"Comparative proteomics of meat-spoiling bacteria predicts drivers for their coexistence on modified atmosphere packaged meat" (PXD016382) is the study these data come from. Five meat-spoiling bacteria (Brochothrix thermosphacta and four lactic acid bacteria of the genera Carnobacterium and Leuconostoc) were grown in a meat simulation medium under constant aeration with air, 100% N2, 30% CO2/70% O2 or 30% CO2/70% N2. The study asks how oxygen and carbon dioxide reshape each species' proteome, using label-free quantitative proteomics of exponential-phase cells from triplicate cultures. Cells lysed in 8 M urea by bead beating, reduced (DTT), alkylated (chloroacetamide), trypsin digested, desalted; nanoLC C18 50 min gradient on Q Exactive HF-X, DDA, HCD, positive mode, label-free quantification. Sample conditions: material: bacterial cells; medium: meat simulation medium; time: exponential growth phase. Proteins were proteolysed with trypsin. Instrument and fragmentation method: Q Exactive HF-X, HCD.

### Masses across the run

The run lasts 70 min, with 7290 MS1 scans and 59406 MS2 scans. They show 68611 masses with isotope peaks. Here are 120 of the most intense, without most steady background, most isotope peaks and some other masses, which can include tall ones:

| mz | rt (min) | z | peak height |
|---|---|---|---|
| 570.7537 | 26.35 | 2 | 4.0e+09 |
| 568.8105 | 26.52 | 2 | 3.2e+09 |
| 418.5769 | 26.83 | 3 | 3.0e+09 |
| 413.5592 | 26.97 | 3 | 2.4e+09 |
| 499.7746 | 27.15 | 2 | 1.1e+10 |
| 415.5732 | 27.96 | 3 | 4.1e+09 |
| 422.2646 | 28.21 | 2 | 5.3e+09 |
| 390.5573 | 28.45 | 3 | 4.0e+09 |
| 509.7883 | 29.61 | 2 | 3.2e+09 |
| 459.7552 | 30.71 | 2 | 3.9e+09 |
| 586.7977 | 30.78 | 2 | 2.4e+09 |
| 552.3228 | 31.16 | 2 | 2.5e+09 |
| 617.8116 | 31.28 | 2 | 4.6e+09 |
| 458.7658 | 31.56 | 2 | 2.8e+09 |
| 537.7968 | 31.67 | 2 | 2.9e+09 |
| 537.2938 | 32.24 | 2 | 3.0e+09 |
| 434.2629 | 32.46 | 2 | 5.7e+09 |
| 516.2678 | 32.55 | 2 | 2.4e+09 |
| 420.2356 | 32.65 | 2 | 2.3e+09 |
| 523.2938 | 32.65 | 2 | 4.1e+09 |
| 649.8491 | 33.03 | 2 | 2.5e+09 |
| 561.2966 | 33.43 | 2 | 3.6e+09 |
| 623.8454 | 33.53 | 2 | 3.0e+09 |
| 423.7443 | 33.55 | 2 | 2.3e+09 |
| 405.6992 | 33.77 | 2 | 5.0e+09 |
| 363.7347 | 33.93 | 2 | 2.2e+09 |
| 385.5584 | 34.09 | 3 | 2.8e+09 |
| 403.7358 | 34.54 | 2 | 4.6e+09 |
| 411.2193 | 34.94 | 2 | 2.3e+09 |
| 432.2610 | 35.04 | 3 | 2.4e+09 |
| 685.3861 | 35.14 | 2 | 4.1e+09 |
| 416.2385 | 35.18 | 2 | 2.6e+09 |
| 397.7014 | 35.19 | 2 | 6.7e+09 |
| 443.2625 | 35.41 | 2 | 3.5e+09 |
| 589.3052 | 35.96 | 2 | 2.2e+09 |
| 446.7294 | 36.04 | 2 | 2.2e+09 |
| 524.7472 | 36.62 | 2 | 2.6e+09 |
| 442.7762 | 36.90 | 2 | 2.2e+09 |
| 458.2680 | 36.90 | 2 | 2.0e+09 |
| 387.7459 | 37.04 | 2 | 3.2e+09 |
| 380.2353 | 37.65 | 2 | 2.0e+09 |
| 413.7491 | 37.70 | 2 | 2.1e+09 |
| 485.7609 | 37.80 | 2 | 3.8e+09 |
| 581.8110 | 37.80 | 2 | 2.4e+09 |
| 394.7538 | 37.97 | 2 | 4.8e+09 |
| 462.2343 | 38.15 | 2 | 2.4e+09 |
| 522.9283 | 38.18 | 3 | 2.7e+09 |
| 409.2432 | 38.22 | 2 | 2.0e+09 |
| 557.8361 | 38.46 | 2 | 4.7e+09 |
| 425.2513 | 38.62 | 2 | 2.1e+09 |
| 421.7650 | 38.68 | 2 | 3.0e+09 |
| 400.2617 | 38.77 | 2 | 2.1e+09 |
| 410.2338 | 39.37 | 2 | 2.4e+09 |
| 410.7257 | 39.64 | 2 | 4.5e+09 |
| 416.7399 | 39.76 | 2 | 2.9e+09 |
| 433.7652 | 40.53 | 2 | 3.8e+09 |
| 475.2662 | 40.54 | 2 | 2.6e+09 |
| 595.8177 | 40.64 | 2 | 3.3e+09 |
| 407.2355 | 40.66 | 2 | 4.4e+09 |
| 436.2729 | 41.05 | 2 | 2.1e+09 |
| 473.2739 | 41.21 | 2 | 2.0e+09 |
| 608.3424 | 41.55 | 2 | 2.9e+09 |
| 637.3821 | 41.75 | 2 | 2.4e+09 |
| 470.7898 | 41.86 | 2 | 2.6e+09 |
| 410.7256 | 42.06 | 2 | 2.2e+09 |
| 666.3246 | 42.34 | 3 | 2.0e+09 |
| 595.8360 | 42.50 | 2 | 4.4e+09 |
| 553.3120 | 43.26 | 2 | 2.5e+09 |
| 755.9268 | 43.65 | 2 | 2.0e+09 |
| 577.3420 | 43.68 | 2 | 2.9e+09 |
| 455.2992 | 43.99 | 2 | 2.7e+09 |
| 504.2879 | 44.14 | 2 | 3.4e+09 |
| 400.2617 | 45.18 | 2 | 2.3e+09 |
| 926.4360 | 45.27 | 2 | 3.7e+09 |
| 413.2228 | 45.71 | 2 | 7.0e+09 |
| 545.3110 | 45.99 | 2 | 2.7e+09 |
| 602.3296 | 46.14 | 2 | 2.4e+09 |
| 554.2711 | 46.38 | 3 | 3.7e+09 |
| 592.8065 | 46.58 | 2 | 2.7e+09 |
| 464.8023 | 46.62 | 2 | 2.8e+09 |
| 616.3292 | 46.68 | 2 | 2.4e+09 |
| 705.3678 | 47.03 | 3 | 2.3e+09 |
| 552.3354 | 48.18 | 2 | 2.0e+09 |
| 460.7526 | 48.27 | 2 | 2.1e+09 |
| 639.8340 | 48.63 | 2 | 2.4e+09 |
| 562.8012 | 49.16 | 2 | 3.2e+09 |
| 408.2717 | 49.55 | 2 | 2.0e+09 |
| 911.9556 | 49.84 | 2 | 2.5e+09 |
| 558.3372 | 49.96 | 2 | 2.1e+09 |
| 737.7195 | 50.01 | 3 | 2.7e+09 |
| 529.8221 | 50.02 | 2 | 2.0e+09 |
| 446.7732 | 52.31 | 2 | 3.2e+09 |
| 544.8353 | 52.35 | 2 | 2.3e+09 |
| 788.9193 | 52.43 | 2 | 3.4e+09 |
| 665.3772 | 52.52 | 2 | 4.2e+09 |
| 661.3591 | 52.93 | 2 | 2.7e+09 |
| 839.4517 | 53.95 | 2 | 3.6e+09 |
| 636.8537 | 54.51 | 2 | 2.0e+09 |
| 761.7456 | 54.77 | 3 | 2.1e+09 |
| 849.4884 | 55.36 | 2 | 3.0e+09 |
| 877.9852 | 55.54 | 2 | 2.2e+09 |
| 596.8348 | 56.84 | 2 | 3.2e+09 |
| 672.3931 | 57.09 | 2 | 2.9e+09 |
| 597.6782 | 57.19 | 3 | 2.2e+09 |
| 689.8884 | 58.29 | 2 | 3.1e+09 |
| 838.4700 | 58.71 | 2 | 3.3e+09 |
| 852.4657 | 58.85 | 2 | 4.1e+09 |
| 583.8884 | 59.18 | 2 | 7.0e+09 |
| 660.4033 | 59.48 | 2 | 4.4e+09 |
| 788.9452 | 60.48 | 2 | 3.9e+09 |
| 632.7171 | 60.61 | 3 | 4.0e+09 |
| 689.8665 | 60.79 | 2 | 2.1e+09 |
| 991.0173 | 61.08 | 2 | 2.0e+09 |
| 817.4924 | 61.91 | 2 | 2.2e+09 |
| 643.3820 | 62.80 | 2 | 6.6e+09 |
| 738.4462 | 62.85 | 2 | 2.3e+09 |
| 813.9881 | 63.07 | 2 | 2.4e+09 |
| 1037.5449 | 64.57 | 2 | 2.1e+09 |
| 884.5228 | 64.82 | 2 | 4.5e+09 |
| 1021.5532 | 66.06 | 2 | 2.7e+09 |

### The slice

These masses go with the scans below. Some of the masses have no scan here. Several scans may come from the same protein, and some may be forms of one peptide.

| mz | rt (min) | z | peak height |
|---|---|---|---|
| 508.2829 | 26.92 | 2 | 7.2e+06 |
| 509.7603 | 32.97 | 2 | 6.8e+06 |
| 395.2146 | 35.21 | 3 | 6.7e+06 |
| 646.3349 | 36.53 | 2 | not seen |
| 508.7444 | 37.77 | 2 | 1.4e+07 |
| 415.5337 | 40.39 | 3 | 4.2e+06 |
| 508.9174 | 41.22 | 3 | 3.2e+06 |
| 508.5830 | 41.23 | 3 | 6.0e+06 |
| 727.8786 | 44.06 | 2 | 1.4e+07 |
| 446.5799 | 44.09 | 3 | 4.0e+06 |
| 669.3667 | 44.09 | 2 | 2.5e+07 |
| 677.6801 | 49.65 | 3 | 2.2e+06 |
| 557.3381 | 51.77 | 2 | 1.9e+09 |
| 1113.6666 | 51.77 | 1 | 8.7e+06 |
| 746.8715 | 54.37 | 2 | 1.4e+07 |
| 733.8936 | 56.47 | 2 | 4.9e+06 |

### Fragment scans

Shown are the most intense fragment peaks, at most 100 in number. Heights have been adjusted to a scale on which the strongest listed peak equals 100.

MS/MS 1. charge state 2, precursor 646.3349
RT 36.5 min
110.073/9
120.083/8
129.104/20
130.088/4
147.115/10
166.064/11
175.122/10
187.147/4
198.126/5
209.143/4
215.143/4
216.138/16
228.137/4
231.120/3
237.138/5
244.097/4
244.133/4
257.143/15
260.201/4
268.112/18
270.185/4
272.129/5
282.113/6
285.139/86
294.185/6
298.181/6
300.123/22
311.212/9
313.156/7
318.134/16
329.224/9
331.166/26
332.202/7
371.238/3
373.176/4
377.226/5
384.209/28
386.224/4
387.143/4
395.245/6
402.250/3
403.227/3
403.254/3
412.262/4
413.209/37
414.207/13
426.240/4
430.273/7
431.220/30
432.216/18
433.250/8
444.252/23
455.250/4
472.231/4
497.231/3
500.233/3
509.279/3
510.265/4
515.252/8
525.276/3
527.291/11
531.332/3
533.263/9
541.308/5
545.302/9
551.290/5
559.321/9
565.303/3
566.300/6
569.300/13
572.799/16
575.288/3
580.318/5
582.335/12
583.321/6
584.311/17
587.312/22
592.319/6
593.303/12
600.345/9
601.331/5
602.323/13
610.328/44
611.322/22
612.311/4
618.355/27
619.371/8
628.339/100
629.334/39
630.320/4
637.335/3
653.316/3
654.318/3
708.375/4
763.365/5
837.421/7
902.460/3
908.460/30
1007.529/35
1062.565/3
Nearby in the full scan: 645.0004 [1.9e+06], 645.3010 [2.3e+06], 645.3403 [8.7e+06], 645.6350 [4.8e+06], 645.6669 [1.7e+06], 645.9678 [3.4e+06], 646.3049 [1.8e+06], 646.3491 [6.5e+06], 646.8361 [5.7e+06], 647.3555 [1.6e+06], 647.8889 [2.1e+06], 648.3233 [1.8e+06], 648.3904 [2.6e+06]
Best match: FHVAEQFTGQK (prob. 99%)
Explained peaks: {"285.139": "b2", "1007.529": "y9", "908.460": "y8", "384.209": "b3", "129.104": "y1-H2O", "572.799": "y10++", "257.143": "a2", "147.115": "y1", "110.073": "imm(H)", "120.083": "imm(F)", "433.250": "y4", "837.421": "y7", "580.318": "y5", "708.375": "y6", "130.088": "y1-NH3", "455.250": "b4", "637.335": "prec-H2O++"}

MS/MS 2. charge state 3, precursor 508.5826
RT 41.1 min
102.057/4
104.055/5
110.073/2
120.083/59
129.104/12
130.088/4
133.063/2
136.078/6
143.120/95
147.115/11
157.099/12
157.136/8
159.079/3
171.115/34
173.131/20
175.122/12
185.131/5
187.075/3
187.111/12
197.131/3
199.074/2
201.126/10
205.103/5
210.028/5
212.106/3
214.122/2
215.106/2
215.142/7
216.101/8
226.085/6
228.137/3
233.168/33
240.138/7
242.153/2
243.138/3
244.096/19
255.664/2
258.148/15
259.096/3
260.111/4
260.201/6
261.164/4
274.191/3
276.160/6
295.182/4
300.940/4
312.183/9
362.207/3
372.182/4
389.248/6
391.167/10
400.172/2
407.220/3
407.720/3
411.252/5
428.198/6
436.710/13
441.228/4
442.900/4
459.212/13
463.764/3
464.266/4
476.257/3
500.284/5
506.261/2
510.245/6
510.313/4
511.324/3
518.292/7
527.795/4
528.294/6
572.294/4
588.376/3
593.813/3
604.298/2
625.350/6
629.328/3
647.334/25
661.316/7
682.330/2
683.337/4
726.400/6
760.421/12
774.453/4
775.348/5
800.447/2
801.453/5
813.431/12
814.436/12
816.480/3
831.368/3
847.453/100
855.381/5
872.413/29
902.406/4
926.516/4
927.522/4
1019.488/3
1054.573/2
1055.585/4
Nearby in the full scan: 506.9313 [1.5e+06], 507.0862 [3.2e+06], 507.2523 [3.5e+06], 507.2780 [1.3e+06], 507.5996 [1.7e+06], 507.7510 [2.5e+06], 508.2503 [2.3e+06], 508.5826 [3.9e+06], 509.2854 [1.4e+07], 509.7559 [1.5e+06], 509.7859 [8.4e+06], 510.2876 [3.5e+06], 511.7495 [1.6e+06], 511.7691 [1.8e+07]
Best match: FINEFPNGYEHR with an M+1 precursor (prob. 98%)
Explained peaks: {"120.083": "imm(F)", "233.168": "a2", "872.413": "y7", "436.710": "y7++", "175.122": "y1", "391.167": "internal NEF", "312.183": "y2", "661.316": "y5", "136.078": "imm(Y)", "510.245": "y8++", "428.198": "y7-NH3++", "855.381": "y7-NH3", "441.228": "y3", "261.164": "b2", "102.057": "imm(E)", "1019.488": "y8", "110.073": "imm(H)", "604.298": "y4"}

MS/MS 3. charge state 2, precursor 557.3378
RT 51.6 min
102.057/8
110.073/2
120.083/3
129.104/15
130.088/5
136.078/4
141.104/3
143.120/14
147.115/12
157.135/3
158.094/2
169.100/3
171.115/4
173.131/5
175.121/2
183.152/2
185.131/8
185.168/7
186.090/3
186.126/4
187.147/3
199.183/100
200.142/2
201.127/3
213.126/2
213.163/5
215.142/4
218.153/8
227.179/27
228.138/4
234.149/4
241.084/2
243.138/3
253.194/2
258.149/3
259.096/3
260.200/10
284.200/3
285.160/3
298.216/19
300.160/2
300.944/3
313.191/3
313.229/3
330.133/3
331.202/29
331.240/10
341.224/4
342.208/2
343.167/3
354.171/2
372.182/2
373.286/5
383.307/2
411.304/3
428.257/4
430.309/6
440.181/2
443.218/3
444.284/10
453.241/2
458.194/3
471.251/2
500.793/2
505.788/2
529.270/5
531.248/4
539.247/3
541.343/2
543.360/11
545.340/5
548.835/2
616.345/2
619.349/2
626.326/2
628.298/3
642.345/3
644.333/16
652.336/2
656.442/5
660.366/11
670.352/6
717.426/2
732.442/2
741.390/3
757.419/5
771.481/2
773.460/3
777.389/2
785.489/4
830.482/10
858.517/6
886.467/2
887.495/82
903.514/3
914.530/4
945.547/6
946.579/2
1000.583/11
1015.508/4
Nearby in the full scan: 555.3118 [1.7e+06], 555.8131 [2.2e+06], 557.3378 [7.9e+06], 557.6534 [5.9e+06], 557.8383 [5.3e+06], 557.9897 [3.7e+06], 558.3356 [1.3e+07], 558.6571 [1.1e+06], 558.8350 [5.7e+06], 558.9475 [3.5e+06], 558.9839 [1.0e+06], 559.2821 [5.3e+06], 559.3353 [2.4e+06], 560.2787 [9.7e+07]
Best match: LLGGIDDVIAK (prob. 99%)
Explained peaks: {"199.183": "a2", "887.495": "y9", "227.179": "b2", "129.104": "y1-H2O", "143.120": "internal LG-CO", "147.115": "y1", "660.366": "y6", "1000.583": "y10", "331.240": "y3", "830.482": "y8", "185.131": "internal IA", "218.153": "y2", "185.168": "internal VI-CO", "430.309": "y4", "545.340": "y5", "213.163": "internal VI", "130.088": "y1-NH3", "228.138": "internal LGG", "341.224": "b4", "171.115": "internal LG", "313.229": "y3-H2O", "284.200": "b3", "201.127": "y2-NH3", "330.133": "internal DDV", "157.135": "internal IA-CO", "343.167": "internal GGID", "443.218": "internal IDDV", "200.142": "y2-H2O", "500.793": "y10++"}
Another precursor seems to contribute: SEKGELIEEIVLPSK, charge 3, m/z 557.65; its peaks: y2 234.149, y3 331.202, b5 531.248, y5 543.360, b6 644.333, y6 656.442, b7 757.419, y7 785.489, b8 886.467, y8 914.530, b9 1015.508

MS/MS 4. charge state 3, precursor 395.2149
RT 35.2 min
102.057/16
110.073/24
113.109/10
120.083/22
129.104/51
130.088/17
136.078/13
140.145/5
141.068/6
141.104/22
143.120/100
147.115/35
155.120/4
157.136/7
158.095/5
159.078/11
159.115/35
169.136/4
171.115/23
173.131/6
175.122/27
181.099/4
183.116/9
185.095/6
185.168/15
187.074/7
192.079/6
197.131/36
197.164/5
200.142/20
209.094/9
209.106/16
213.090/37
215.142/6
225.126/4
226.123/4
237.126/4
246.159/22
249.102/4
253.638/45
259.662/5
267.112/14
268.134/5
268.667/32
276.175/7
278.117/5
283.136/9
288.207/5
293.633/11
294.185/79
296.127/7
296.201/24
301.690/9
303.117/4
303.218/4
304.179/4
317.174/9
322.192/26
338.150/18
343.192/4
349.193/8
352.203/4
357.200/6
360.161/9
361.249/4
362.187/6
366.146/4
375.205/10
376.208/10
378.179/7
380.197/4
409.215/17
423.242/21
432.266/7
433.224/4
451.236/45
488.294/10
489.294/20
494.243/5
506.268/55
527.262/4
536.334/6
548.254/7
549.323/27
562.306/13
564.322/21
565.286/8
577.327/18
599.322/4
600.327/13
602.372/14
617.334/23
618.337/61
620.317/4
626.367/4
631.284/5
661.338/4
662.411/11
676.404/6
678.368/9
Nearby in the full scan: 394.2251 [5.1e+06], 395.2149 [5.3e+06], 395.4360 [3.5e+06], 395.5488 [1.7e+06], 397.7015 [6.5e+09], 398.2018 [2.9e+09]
Best match: LAHEINPDFK (prob. 99%)
Explained peaks: {"294.185": "y2", "506.268": "y4", "129.104": "y1-H2O", "451.236": "b4", "253.638": "y4++", "147.115": "y1", "322.192": "b3", "110.073": "imm(H)", "120.083": "imm(F)", "423.242": "a4", "564.322": "b5", "338.150": "internal AHE", "130.088": "y1-NH3", "409.215": "y3", "102.057": "imm(E)", "360.161": "internal PDF", "678.368": "b6", "276.175": "y2-H2O", "157.136": "a2", "362.187": "internal HEI-H2O", "494.243": "internal HEIN", "304.179": "b3-H2O", "620.317": "y5", "380.197": "internal HEI", "433.224": "b4-H2O", "661.338": "b6-NH3", "527.262": "y9-NH3++", "226.123": "b4++"}

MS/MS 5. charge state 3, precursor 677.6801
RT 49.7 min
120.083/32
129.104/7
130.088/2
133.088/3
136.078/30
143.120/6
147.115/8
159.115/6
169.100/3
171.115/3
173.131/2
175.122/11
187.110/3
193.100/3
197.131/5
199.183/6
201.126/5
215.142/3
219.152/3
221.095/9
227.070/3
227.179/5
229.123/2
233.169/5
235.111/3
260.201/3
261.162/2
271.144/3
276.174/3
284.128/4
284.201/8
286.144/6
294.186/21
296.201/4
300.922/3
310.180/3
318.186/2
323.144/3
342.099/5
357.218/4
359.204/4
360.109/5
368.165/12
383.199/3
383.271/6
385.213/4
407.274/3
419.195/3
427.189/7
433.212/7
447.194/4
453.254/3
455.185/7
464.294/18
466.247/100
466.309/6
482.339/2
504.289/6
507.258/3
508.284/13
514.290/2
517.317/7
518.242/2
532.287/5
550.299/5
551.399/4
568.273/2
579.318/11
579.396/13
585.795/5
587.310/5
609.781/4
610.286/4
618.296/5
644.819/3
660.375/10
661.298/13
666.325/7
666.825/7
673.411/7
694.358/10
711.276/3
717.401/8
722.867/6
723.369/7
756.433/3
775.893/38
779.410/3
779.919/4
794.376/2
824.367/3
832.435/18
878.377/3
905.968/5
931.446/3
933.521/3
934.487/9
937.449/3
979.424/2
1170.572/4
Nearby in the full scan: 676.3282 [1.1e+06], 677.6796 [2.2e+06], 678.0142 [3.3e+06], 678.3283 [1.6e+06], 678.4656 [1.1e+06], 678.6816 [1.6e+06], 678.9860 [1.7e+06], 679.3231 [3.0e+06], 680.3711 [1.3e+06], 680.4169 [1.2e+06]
Best match: YGFIYVDRDNDGVGTLAR (prob. 99%)
Explained peaks: {"775.893": "y14++", "120.083": "imm(F)", "136.078": "imm(Y)", "832.435": "y15++", "368.165": "b3", "175.122": "y1", "694.358": "y13++", "934.487": "y17++", "221.095": "b2", "673.411": "y7", "517.317": "y5", "905.968": "y16++", "587.310": "y11++", "193.100": "a2", "644.819": "y12++", "318.186": "internal GFI"}

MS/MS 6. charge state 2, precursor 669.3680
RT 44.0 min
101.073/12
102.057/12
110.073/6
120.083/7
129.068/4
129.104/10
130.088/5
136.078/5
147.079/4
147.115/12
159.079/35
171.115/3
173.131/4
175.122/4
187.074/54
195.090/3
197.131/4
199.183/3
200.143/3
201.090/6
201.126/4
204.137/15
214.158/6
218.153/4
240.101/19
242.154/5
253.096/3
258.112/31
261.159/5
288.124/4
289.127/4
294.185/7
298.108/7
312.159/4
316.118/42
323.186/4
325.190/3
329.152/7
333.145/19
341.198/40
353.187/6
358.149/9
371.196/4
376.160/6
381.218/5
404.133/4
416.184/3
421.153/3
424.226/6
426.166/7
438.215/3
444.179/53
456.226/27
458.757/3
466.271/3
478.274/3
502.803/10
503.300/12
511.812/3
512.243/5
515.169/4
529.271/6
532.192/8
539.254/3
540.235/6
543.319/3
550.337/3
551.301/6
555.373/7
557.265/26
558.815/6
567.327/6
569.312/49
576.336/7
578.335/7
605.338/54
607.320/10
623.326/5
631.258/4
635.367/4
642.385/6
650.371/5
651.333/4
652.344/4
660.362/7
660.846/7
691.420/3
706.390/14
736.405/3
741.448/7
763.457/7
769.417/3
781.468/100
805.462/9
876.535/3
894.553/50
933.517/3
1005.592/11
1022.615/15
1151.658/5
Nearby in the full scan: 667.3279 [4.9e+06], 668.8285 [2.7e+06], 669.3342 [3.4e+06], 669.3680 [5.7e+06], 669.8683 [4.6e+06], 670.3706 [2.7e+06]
Best match: DAEQILVLDHGK (prob. 99%)
Explained peaks: {"781.468": "y7", "187.074": "b2", "444.179": "b4", "894.553": "y8", "569.312": "y5", "316.118": "b3", "341.198": "y3", "159.079": "a2", "258.112": "internal EQ", "456.226": "y4", "557.265": "b5", "240.101": "internal EQ-H2O", "204.137": "y2", "1022.615": "y9", "101.073": "imm(Q)", "147.115": "y1", "102.057": "imm(E)", "503.300": "y9-NH3++", "1005.592": "y9-NH3", "502.803": "y9-H2O++", "129.104": "y1-H2O", "329.152": "internal AEQ", "763.457": "y7-H2O", "660.362": "prec-H2O++", "298.108": "b3-H2O", "426.166": "b4-H2O", "660.846": "prec-NH3++", "576.336": "y10++", "201.090": "internal AE", "551.301": "y5-H2O", "567.327": "y10-H2O++", "214.158": "internal QI-CO", "353.187": "internal EQI-H2O", "529.271": "a5", "110.073": "imm(H)", "540.235": "b5-NH3", "1151.658": "y10", "650.371": "y6-H2O", "242.154": "internal QI", "130.088": "y1-NH3", "652.344": "b6-H2O", "288.124": "a3", "323.186": "y3-H2O", "371.196": "internal EQI", "511.812": "y9++", "769.417": "b7", "253.096": "internal DH", "438.215": "y4-H2O", "195.090": "internal HG", "876.535": "y8-H2O", "416.184": "a4", "539.254": "b5-H2O"}

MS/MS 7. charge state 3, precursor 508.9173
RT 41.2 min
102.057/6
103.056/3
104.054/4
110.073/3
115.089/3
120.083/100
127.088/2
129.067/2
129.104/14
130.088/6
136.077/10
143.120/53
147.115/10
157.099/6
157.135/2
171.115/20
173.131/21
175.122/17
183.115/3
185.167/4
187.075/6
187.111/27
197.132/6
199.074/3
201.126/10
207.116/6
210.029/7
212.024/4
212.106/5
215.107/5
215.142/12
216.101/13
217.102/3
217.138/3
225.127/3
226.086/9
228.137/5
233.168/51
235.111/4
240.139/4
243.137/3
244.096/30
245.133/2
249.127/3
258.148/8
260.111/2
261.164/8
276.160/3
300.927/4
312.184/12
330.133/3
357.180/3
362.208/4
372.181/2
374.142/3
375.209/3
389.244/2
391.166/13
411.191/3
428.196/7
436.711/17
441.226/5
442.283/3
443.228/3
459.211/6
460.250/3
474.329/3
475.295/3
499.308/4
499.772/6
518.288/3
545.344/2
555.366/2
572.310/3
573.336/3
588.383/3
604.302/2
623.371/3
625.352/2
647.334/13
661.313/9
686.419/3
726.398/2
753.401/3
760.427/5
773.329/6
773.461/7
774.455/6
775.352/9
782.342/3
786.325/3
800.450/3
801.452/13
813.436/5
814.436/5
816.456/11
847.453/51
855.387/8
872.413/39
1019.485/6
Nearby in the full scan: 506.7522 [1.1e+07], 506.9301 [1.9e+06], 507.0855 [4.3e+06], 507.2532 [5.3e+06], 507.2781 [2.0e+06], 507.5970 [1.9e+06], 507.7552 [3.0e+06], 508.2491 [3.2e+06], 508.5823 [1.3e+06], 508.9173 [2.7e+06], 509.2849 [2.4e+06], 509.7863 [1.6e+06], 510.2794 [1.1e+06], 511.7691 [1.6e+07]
Best match: FINEFPNGYEHR with an M+2 precursor (prob. 99%)
Explained peaks: {"120.083": "imm(F)", "233.168": "a2", "872.413": "y7", "175.122": "y1", "436.711": "y7++", "391.166": "internal NEF", "312.184": "y2", "136.077": "imm(Y)", "775.352": "y6", "661.313": "y5", "261.164": "b2", "855.387": "y7-NH3", "428.196": "y7-NH3++", "102.057": "imm(E)", "1019.485": "y8", "441.226": "y3", "110.073": "imm(H)", "357.180": "internal INE", "375.209": "b3"}

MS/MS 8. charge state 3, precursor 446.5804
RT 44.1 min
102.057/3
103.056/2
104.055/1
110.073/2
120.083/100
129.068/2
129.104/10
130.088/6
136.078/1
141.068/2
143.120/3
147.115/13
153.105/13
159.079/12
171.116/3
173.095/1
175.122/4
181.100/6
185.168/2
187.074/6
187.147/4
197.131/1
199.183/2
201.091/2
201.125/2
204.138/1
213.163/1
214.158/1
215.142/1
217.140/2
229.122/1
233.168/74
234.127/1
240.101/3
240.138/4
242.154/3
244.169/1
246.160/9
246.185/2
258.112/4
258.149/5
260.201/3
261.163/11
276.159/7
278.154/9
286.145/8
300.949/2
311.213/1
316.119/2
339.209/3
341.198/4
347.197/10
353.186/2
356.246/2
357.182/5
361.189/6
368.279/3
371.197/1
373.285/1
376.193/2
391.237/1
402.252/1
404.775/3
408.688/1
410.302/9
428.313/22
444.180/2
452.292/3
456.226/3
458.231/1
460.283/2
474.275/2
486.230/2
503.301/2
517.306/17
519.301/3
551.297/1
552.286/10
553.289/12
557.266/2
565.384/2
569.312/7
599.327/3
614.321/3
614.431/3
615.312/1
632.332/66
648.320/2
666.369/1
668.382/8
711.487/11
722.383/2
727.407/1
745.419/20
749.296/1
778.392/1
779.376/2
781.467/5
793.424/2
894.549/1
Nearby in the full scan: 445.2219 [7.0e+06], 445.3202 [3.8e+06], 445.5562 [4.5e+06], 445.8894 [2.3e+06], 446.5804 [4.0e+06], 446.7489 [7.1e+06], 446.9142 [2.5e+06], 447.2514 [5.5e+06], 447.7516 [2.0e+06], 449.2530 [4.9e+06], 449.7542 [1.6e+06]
The same neutral mass as scan 6, in a different charge state and at about the same time. Shared peaks include that scan's b5, y1, y2, y3, y4, y5, y7 and y8.
Best match: DAEQILVLDHGK (prob. 90%)
Explained peaks: {"147.115": "y1", "159.079": "a2", "129.104": "y1-H2O", "552.286": "y5-NH3", "668.382": "y6", "569.312": "y5", "130.088": "y1-NH3", "187.074": "b2", "781.467": "y7", "341.198": "y3", "456.226": "y4", "102.057": "imm(E)", "444.180": "b4", "316.119": "b3", "110.073": "imm(H)", "557.266": "b5", "503.301": "y9-NH3++", "894.549": "y8", "204.138": "y2", "551.297": "y5-H2O", "391.237": "y7++"}

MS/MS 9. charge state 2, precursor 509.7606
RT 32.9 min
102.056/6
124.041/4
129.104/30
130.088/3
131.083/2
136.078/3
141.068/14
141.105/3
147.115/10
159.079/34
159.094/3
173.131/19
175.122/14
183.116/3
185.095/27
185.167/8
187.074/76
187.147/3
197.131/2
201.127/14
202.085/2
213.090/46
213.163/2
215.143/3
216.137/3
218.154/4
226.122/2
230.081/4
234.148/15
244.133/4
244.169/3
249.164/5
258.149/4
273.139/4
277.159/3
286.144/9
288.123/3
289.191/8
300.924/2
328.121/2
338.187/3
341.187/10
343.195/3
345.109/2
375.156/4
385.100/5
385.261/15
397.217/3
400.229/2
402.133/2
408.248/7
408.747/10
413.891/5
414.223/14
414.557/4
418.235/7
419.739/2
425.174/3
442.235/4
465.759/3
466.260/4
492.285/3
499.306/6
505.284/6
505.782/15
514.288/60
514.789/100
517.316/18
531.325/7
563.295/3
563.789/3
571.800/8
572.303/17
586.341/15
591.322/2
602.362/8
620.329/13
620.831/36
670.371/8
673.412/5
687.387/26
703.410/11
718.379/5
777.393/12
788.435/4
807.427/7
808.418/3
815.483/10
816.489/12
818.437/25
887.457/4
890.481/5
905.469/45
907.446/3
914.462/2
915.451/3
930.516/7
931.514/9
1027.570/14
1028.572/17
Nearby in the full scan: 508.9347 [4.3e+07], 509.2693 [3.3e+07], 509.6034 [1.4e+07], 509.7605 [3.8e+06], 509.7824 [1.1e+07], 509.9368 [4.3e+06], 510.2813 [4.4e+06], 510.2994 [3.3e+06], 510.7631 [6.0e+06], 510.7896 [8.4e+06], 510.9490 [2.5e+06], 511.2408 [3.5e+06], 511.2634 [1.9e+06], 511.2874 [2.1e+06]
Best match: DNDGVGTLAR with an M+1 precursor (prob. 50%); else something else (prob. 50%)
Explained peaks: {"517.316": "y5", "175.122": "y1", "499.306": "y5-H2O", "385.100": "b4-NH3", "673.412": "y7", "788.435": "y8", "230.081": "b2", "202.085": "a2", "345.109": "b3", "402.133": "b4"}

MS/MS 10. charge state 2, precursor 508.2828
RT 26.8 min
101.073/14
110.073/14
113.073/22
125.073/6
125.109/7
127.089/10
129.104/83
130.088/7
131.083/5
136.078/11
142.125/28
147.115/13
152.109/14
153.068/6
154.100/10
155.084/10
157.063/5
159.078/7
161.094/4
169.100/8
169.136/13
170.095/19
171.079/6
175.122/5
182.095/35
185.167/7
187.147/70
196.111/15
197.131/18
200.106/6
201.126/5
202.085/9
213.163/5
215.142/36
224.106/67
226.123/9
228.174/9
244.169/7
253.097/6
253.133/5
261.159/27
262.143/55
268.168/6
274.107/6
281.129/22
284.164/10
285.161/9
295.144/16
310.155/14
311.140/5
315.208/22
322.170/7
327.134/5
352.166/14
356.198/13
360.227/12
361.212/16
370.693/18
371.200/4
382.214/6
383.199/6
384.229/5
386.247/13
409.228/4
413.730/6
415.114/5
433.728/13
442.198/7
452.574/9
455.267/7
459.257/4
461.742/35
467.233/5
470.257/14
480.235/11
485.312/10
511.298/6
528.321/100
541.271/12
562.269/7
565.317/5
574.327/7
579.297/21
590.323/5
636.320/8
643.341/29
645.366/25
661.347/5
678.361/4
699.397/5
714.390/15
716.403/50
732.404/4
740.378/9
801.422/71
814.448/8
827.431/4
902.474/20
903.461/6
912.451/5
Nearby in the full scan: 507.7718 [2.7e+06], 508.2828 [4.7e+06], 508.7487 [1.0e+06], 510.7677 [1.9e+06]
Best match: LTSADPAVNK (prob. 99%)
Explained peaks: {"528.321": "y5", "129.104": "y1-H2O", "801.422": "y8", "187.147": "a2", "215.142": "b2", "643.341": "y6", "261.159": "y2", "902.474": "y9", "197.131": "b2-H2O", "714.390": "y7", "147.115": "y1", "360.227": "y3", "284.164": "b3-H2O", "285.161": "internal AVN", "130.088": "y1-NH3", "382.214": "internal PAVN", "383.199": "internal DPAV", "274.107": "internal SAD", "511.298": "y5-NH3", "268.168": "internal PAV"}

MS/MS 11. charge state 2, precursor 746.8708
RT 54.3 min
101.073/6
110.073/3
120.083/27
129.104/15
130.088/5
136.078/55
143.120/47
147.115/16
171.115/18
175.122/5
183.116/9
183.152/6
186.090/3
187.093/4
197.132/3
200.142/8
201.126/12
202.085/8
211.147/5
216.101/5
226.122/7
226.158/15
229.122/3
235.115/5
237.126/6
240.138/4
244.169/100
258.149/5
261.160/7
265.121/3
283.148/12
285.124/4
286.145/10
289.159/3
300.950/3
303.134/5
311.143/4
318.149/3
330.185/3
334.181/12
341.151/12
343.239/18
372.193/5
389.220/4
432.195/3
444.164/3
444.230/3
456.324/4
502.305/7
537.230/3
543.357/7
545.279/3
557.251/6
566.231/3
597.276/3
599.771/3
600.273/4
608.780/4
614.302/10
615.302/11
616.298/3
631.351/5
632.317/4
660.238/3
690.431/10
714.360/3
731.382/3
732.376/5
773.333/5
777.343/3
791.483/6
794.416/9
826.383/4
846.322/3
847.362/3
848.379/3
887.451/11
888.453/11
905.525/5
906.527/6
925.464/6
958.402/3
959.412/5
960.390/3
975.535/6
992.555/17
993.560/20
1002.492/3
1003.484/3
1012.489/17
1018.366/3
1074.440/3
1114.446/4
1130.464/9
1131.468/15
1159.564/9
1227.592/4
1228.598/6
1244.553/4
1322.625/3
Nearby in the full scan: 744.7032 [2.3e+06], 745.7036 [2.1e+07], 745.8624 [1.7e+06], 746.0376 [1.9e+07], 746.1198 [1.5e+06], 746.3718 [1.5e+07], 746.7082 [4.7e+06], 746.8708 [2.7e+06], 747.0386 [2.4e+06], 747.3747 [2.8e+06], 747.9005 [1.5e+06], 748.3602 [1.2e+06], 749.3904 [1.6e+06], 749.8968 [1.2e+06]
Best match: GIYFSMYELQNK (prob. 99%)
Explained peaks: {"136.078": "imm(Y)", "143.120": "a2", "120.083": "imm(F)", "171.115": "b2", "1012.489": "y8", "147.115": "y1", "129.104": "y1-H2O", "334.181": "b3", "794.416": "y6", "1159.564": "y9", "502.305": "y4", "261.160": "y2", "101.073": "imm(Q)", "925.464": "y7", "372.193": "y3-NH3", "130.088": "y1-NH3", "631.351": "y5", "389.220": "y3", "1322.625": "y10"}

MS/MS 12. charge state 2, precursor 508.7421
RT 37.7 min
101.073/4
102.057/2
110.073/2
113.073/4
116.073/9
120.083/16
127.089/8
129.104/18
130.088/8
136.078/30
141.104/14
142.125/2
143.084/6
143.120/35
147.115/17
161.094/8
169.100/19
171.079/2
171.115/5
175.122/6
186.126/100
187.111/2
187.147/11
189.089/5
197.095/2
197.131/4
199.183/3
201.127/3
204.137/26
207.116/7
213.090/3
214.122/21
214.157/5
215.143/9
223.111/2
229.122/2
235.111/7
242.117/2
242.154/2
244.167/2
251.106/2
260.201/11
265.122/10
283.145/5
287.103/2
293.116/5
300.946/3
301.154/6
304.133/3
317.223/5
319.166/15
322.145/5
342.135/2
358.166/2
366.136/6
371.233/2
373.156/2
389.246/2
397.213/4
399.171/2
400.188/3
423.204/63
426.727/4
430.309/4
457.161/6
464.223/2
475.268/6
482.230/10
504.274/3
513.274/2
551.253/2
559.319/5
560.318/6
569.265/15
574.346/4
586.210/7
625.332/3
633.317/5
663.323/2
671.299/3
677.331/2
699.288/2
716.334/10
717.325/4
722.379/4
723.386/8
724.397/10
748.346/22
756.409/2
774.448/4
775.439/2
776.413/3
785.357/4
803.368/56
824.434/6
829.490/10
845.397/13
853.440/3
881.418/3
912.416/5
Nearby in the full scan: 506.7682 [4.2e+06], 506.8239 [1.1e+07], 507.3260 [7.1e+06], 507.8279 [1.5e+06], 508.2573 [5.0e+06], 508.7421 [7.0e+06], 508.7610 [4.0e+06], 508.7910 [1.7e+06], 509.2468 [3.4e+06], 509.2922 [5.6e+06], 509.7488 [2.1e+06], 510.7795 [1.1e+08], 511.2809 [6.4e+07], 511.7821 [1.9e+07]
Best match: NVSFSYDGK (prob. 90%)
Explained peaks: {"186.126": "a2", "803.368": "y7", "136.078": "imm(Y)", "204.137": "y2", "214.122": "b2", "129.104": "y1-H2O", "147.115": "y1", "120.083": "imm(F)", "319.166": "y3", "569.265": "y5", "716.334": "y6", "482.230": "y4", "130.088": "y1-NH3", "207.116": "internal SF-CO", "235.111": "internal SF", "366.136": "internal SYD", "301.154": "b3", "322.145": "internal SFS", "283.145": "b3-H2O", "785.357": "y7-H2O", "304.133": "internal SFS-H2O", "223.111": "internal SY-CO", "197.095": "b2-NH3", "251.106": "internal SY", "464.223": "y4-H2O", "551.253": "y5-H2O", "187.111": "y2-NH3"}

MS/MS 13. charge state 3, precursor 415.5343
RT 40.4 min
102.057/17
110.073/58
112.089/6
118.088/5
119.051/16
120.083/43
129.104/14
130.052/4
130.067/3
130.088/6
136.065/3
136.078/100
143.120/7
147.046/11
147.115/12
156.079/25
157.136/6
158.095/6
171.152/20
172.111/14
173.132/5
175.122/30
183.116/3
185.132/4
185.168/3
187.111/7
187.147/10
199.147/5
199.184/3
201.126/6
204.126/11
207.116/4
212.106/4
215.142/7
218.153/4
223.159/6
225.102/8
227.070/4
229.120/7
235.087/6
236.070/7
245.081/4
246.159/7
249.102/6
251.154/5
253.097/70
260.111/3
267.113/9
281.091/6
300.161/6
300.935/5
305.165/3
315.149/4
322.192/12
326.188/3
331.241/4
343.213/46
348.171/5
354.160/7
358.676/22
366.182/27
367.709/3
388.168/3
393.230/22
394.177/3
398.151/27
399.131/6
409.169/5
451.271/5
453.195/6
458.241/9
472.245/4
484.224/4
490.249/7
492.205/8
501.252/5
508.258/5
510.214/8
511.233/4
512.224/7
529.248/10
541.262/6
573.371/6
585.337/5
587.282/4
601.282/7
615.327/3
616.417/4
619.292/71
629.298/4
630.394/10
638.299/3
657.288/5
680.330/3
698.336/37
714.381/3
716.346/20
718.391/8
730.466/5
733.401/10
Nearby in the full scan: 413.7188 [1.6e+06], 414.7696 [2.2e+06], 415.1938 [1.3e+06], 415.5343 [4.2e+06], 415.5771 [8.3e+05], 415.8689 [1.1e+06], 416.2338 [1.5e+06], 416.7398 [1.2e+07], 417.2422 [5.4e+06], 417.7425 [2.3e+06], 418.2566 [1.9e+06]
Best match: YDHLPE[-18.0106]DAFR (prob. 50%); else YDHLPED[-18.0106]AFR (prob. 40%)
Localization is not certain.
Explained peaks, assuming the first: {"136.078": "imm(Y)", "619.292": "y5", "253.097": "internal DH", "110.073": "imm(H)", "120.083": "imm(F)", "698.336": "y6-H2O", "175.122": "y1", "398.151": "b3-H2O", "366.182": "internal DHL", "393.230": "y3", "358.676": "y6++", "716.346": "y6", "322.192": "y2", "529.248": "b4", "225.102": "internal DH-CO", "490.249": "y4-H2O", "601.282": "y5-H2O", "158.095": "y1-NH3", "112.089": "imm(R-NH3)", "453.195": "b8-H2O++", "541.262": "y9++", "223.159": "internal HL-CO", "501.252": "a4", "251.154": "internal HL", "508.258": "y4", "511.233": "b4-H2O", "227.070": "internal E[-18.0106]D", "388.168": "a3", "305.165": "y2-NH3"}

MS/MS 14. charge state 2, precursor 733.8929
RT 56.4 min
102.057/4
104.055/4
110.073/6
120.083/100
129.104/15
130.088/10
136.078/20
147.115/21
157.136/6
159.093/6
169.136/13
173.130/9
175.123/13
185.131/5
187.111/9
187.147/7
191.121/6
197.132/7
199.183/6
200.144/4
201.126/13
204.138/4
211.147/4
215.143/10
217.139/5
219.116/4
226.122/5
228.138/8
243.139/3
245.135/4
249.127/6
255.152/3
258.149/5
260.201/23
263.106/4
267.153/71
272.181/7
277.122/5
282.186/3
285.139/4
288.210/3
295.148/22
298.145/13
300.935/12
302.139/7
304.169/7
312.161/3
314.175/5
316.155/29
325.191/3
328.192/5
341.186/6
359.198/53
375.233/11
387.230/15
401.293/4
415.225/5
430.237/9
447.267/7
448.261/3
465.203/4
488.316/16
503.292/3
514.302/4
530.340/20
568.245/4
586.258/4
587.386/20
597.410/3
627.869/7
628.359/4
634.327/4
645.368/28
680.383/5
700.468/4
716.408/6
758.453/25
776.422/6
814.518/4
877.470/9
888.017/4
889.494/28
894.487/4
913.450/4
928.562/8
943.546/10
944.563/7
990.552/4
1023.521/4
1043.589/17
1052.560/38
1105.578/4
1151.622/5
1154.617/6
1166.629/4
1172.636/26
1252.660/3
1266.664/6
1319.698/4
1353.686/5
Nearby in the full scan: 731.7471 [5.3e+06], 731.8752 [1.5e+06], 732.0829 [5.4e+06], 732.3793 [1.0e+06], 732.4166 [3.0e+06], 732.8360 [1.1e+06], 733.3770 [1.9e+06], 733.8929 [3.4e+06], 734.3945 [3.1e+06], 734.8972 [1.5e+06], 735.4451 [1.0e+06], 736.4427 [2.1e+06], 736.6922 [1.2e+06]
Best match: FFEDNNIVLDIK (prob. 99%)
Explained peaks: {"120.083": "imm(F)", "267.153": "a2", "1172.636": "y10", "260.201": "y2", "295.148": "b2", "147.115": "y1", "587.386": "y5", "1043.589": "y9", "488.316": "y4", "129.104": "y1-H2O", "375.233": "y3", "130.088": "y1-NH3", "928.562": "y8", "1154.617": "y10-H2O", "328.192": "internal VLD", "700.468": "y6", "102.057": "imm(E)", "814.518": "y7", "1319.698": "y11"}

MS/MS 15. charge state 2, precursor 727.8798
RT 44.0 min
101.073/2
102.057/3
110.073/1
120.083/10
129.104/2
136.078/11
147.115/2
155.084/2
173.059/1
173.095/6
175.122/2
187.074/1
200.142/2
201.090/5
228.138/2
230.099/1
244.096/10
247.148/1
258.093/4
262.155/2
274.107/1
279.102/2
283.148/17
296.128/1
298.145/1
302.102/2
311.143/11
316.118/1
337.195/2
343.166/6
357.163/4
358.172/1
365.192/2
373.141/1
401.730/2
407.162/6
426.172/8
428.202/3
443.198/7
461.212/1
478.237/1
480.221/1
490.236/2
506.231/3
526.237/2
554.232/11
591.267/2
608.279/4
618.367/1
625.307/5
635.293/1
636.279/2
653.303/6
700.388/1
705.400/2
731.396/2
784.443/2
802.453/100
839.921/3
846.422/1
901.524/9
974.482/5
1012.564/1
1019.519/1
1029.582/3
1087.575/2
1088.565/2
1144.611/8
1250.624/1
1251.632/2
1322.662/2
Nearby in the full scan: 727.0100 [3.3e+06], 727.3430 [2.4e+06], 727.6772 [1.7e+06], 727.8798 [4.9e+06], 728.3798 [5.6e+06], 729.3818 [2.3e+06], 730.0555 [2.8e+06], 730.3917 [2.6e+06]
Best match: FYDQVPSGSIVSR (prob. 99%)
Explained peaks: {"802.453": "y8", "283.148": "a2", "136.078": "imm(Y)", "311.143": "b2", "554.232": "b4", "244.096": "internal DQ", "120.083": "imm(F)", "901.524": "y9", "426.172": "b3", "1144.611": "y11", "343.166": "internal DQV", "407.162": "internal YDQ", "653.303": "b5", "625.307": "a5", "506.231": "internal YDQV", "1029.582": "y10", "705.400": "y7", "175.122": "y1", "784.443": "y8-H2O", "401.730": "y8++", "526.237": "a4", "101.073": "imm(Q)", "228.138": "internal QV", "636.279": "b5-NH3", "279.102": "internal YD", "200.142": "internal QV-CO", "262.155": "y2", "635.293": "b5-H2O", "1012.564": "y10-NH3", "618.367": "y6"}
Another precursor seems to contribute: AEDGEPC[+57.0215]VAYIGADGAGHYVK, charge 3, m/z 727.01; its peaks: y1 147.115, b2 201.090, b3 316.118, b4 373.141, y7 731.396, y8 846.422, y10 974.482, y11 1087.575

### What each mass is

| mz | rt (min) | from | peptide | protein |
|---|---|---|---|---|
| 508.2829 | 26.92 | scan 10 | LTSADPAVNK | 6-phospho-beta-glucosidase (A0A1D2KK68) |
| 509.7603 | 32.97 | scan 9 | DNDGVGTLAR with an M+1 precursor (only a guess) | 6-phospho-beta-glucosidase (A0A1D2KK68), if the peptide is right |
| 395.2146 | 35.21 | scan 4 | LAHEINPDFK | 6-phospho-beta-glucosidase (A0A1D2KK68) |
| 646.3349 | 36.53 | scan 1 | FHVAEQFTGQK | atpD |
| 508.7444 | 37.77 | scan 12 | NVSFSYDGK | exp |
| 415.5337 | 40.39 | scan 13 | YDHLPE[-18.0106]DAFR (site uncertain) | atpD |
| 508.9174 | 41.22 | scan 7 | FINEFPNGYEHR with an M+2 precursor | exp |
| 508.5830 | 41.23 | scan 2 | FINEFPNGYEHR with an M+1 precursor | exp |
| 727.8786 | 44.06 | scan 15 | FYDQVPSGSIVSR | exp |
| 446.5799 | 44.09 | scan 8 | DAEQILVLDHGK | exp |
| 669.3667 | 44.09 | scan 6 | DAEQILVLDHGK | exp |
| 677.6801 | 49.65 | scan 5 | YGFIYVDRDNDGVGTLAR | 6-phospho-beta-glucosidase (A0A1D2KK68) |
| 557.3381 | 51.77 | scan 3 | LLGGIDDVIAK | atpD |
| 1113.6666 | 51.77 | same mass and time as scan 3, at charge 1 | LLGGIDDVIAK | atpD |
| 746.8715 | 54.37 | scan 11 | GIYFSMYELQNK | exp |
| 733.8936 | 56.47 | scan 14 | FFEDNNIVLDIK | 6-phospho-beta-glucosidase (A0A1D2KK68) |

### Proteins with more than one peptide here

- Scans 1, 3 and 13: 3 peptides of ATP synthase subunit beta (atpD, A0A2X0QPK8). These scans cover residues 417-427 and 448-468 of its 476 residues.
- Scans 2, 6, 7, 8, 11, 12 and 15: 5 peptides of ABC transporter ATP-binding protein (exp, A0A1D2LNV4). These scans cover residues 120-132, 354-362, 468-479, 550-561 and 576-587 of its 593 residues.
- Scans 4, 5, 10 and 14: 4 peptides of 6-phospho-beta-glucosidase (CNY62_04775, A0A1D2KK68). These scans cover residues 224-233, 282-293, 317-326 and 438-455 of its 483 residues. Scan 9 may belong here too.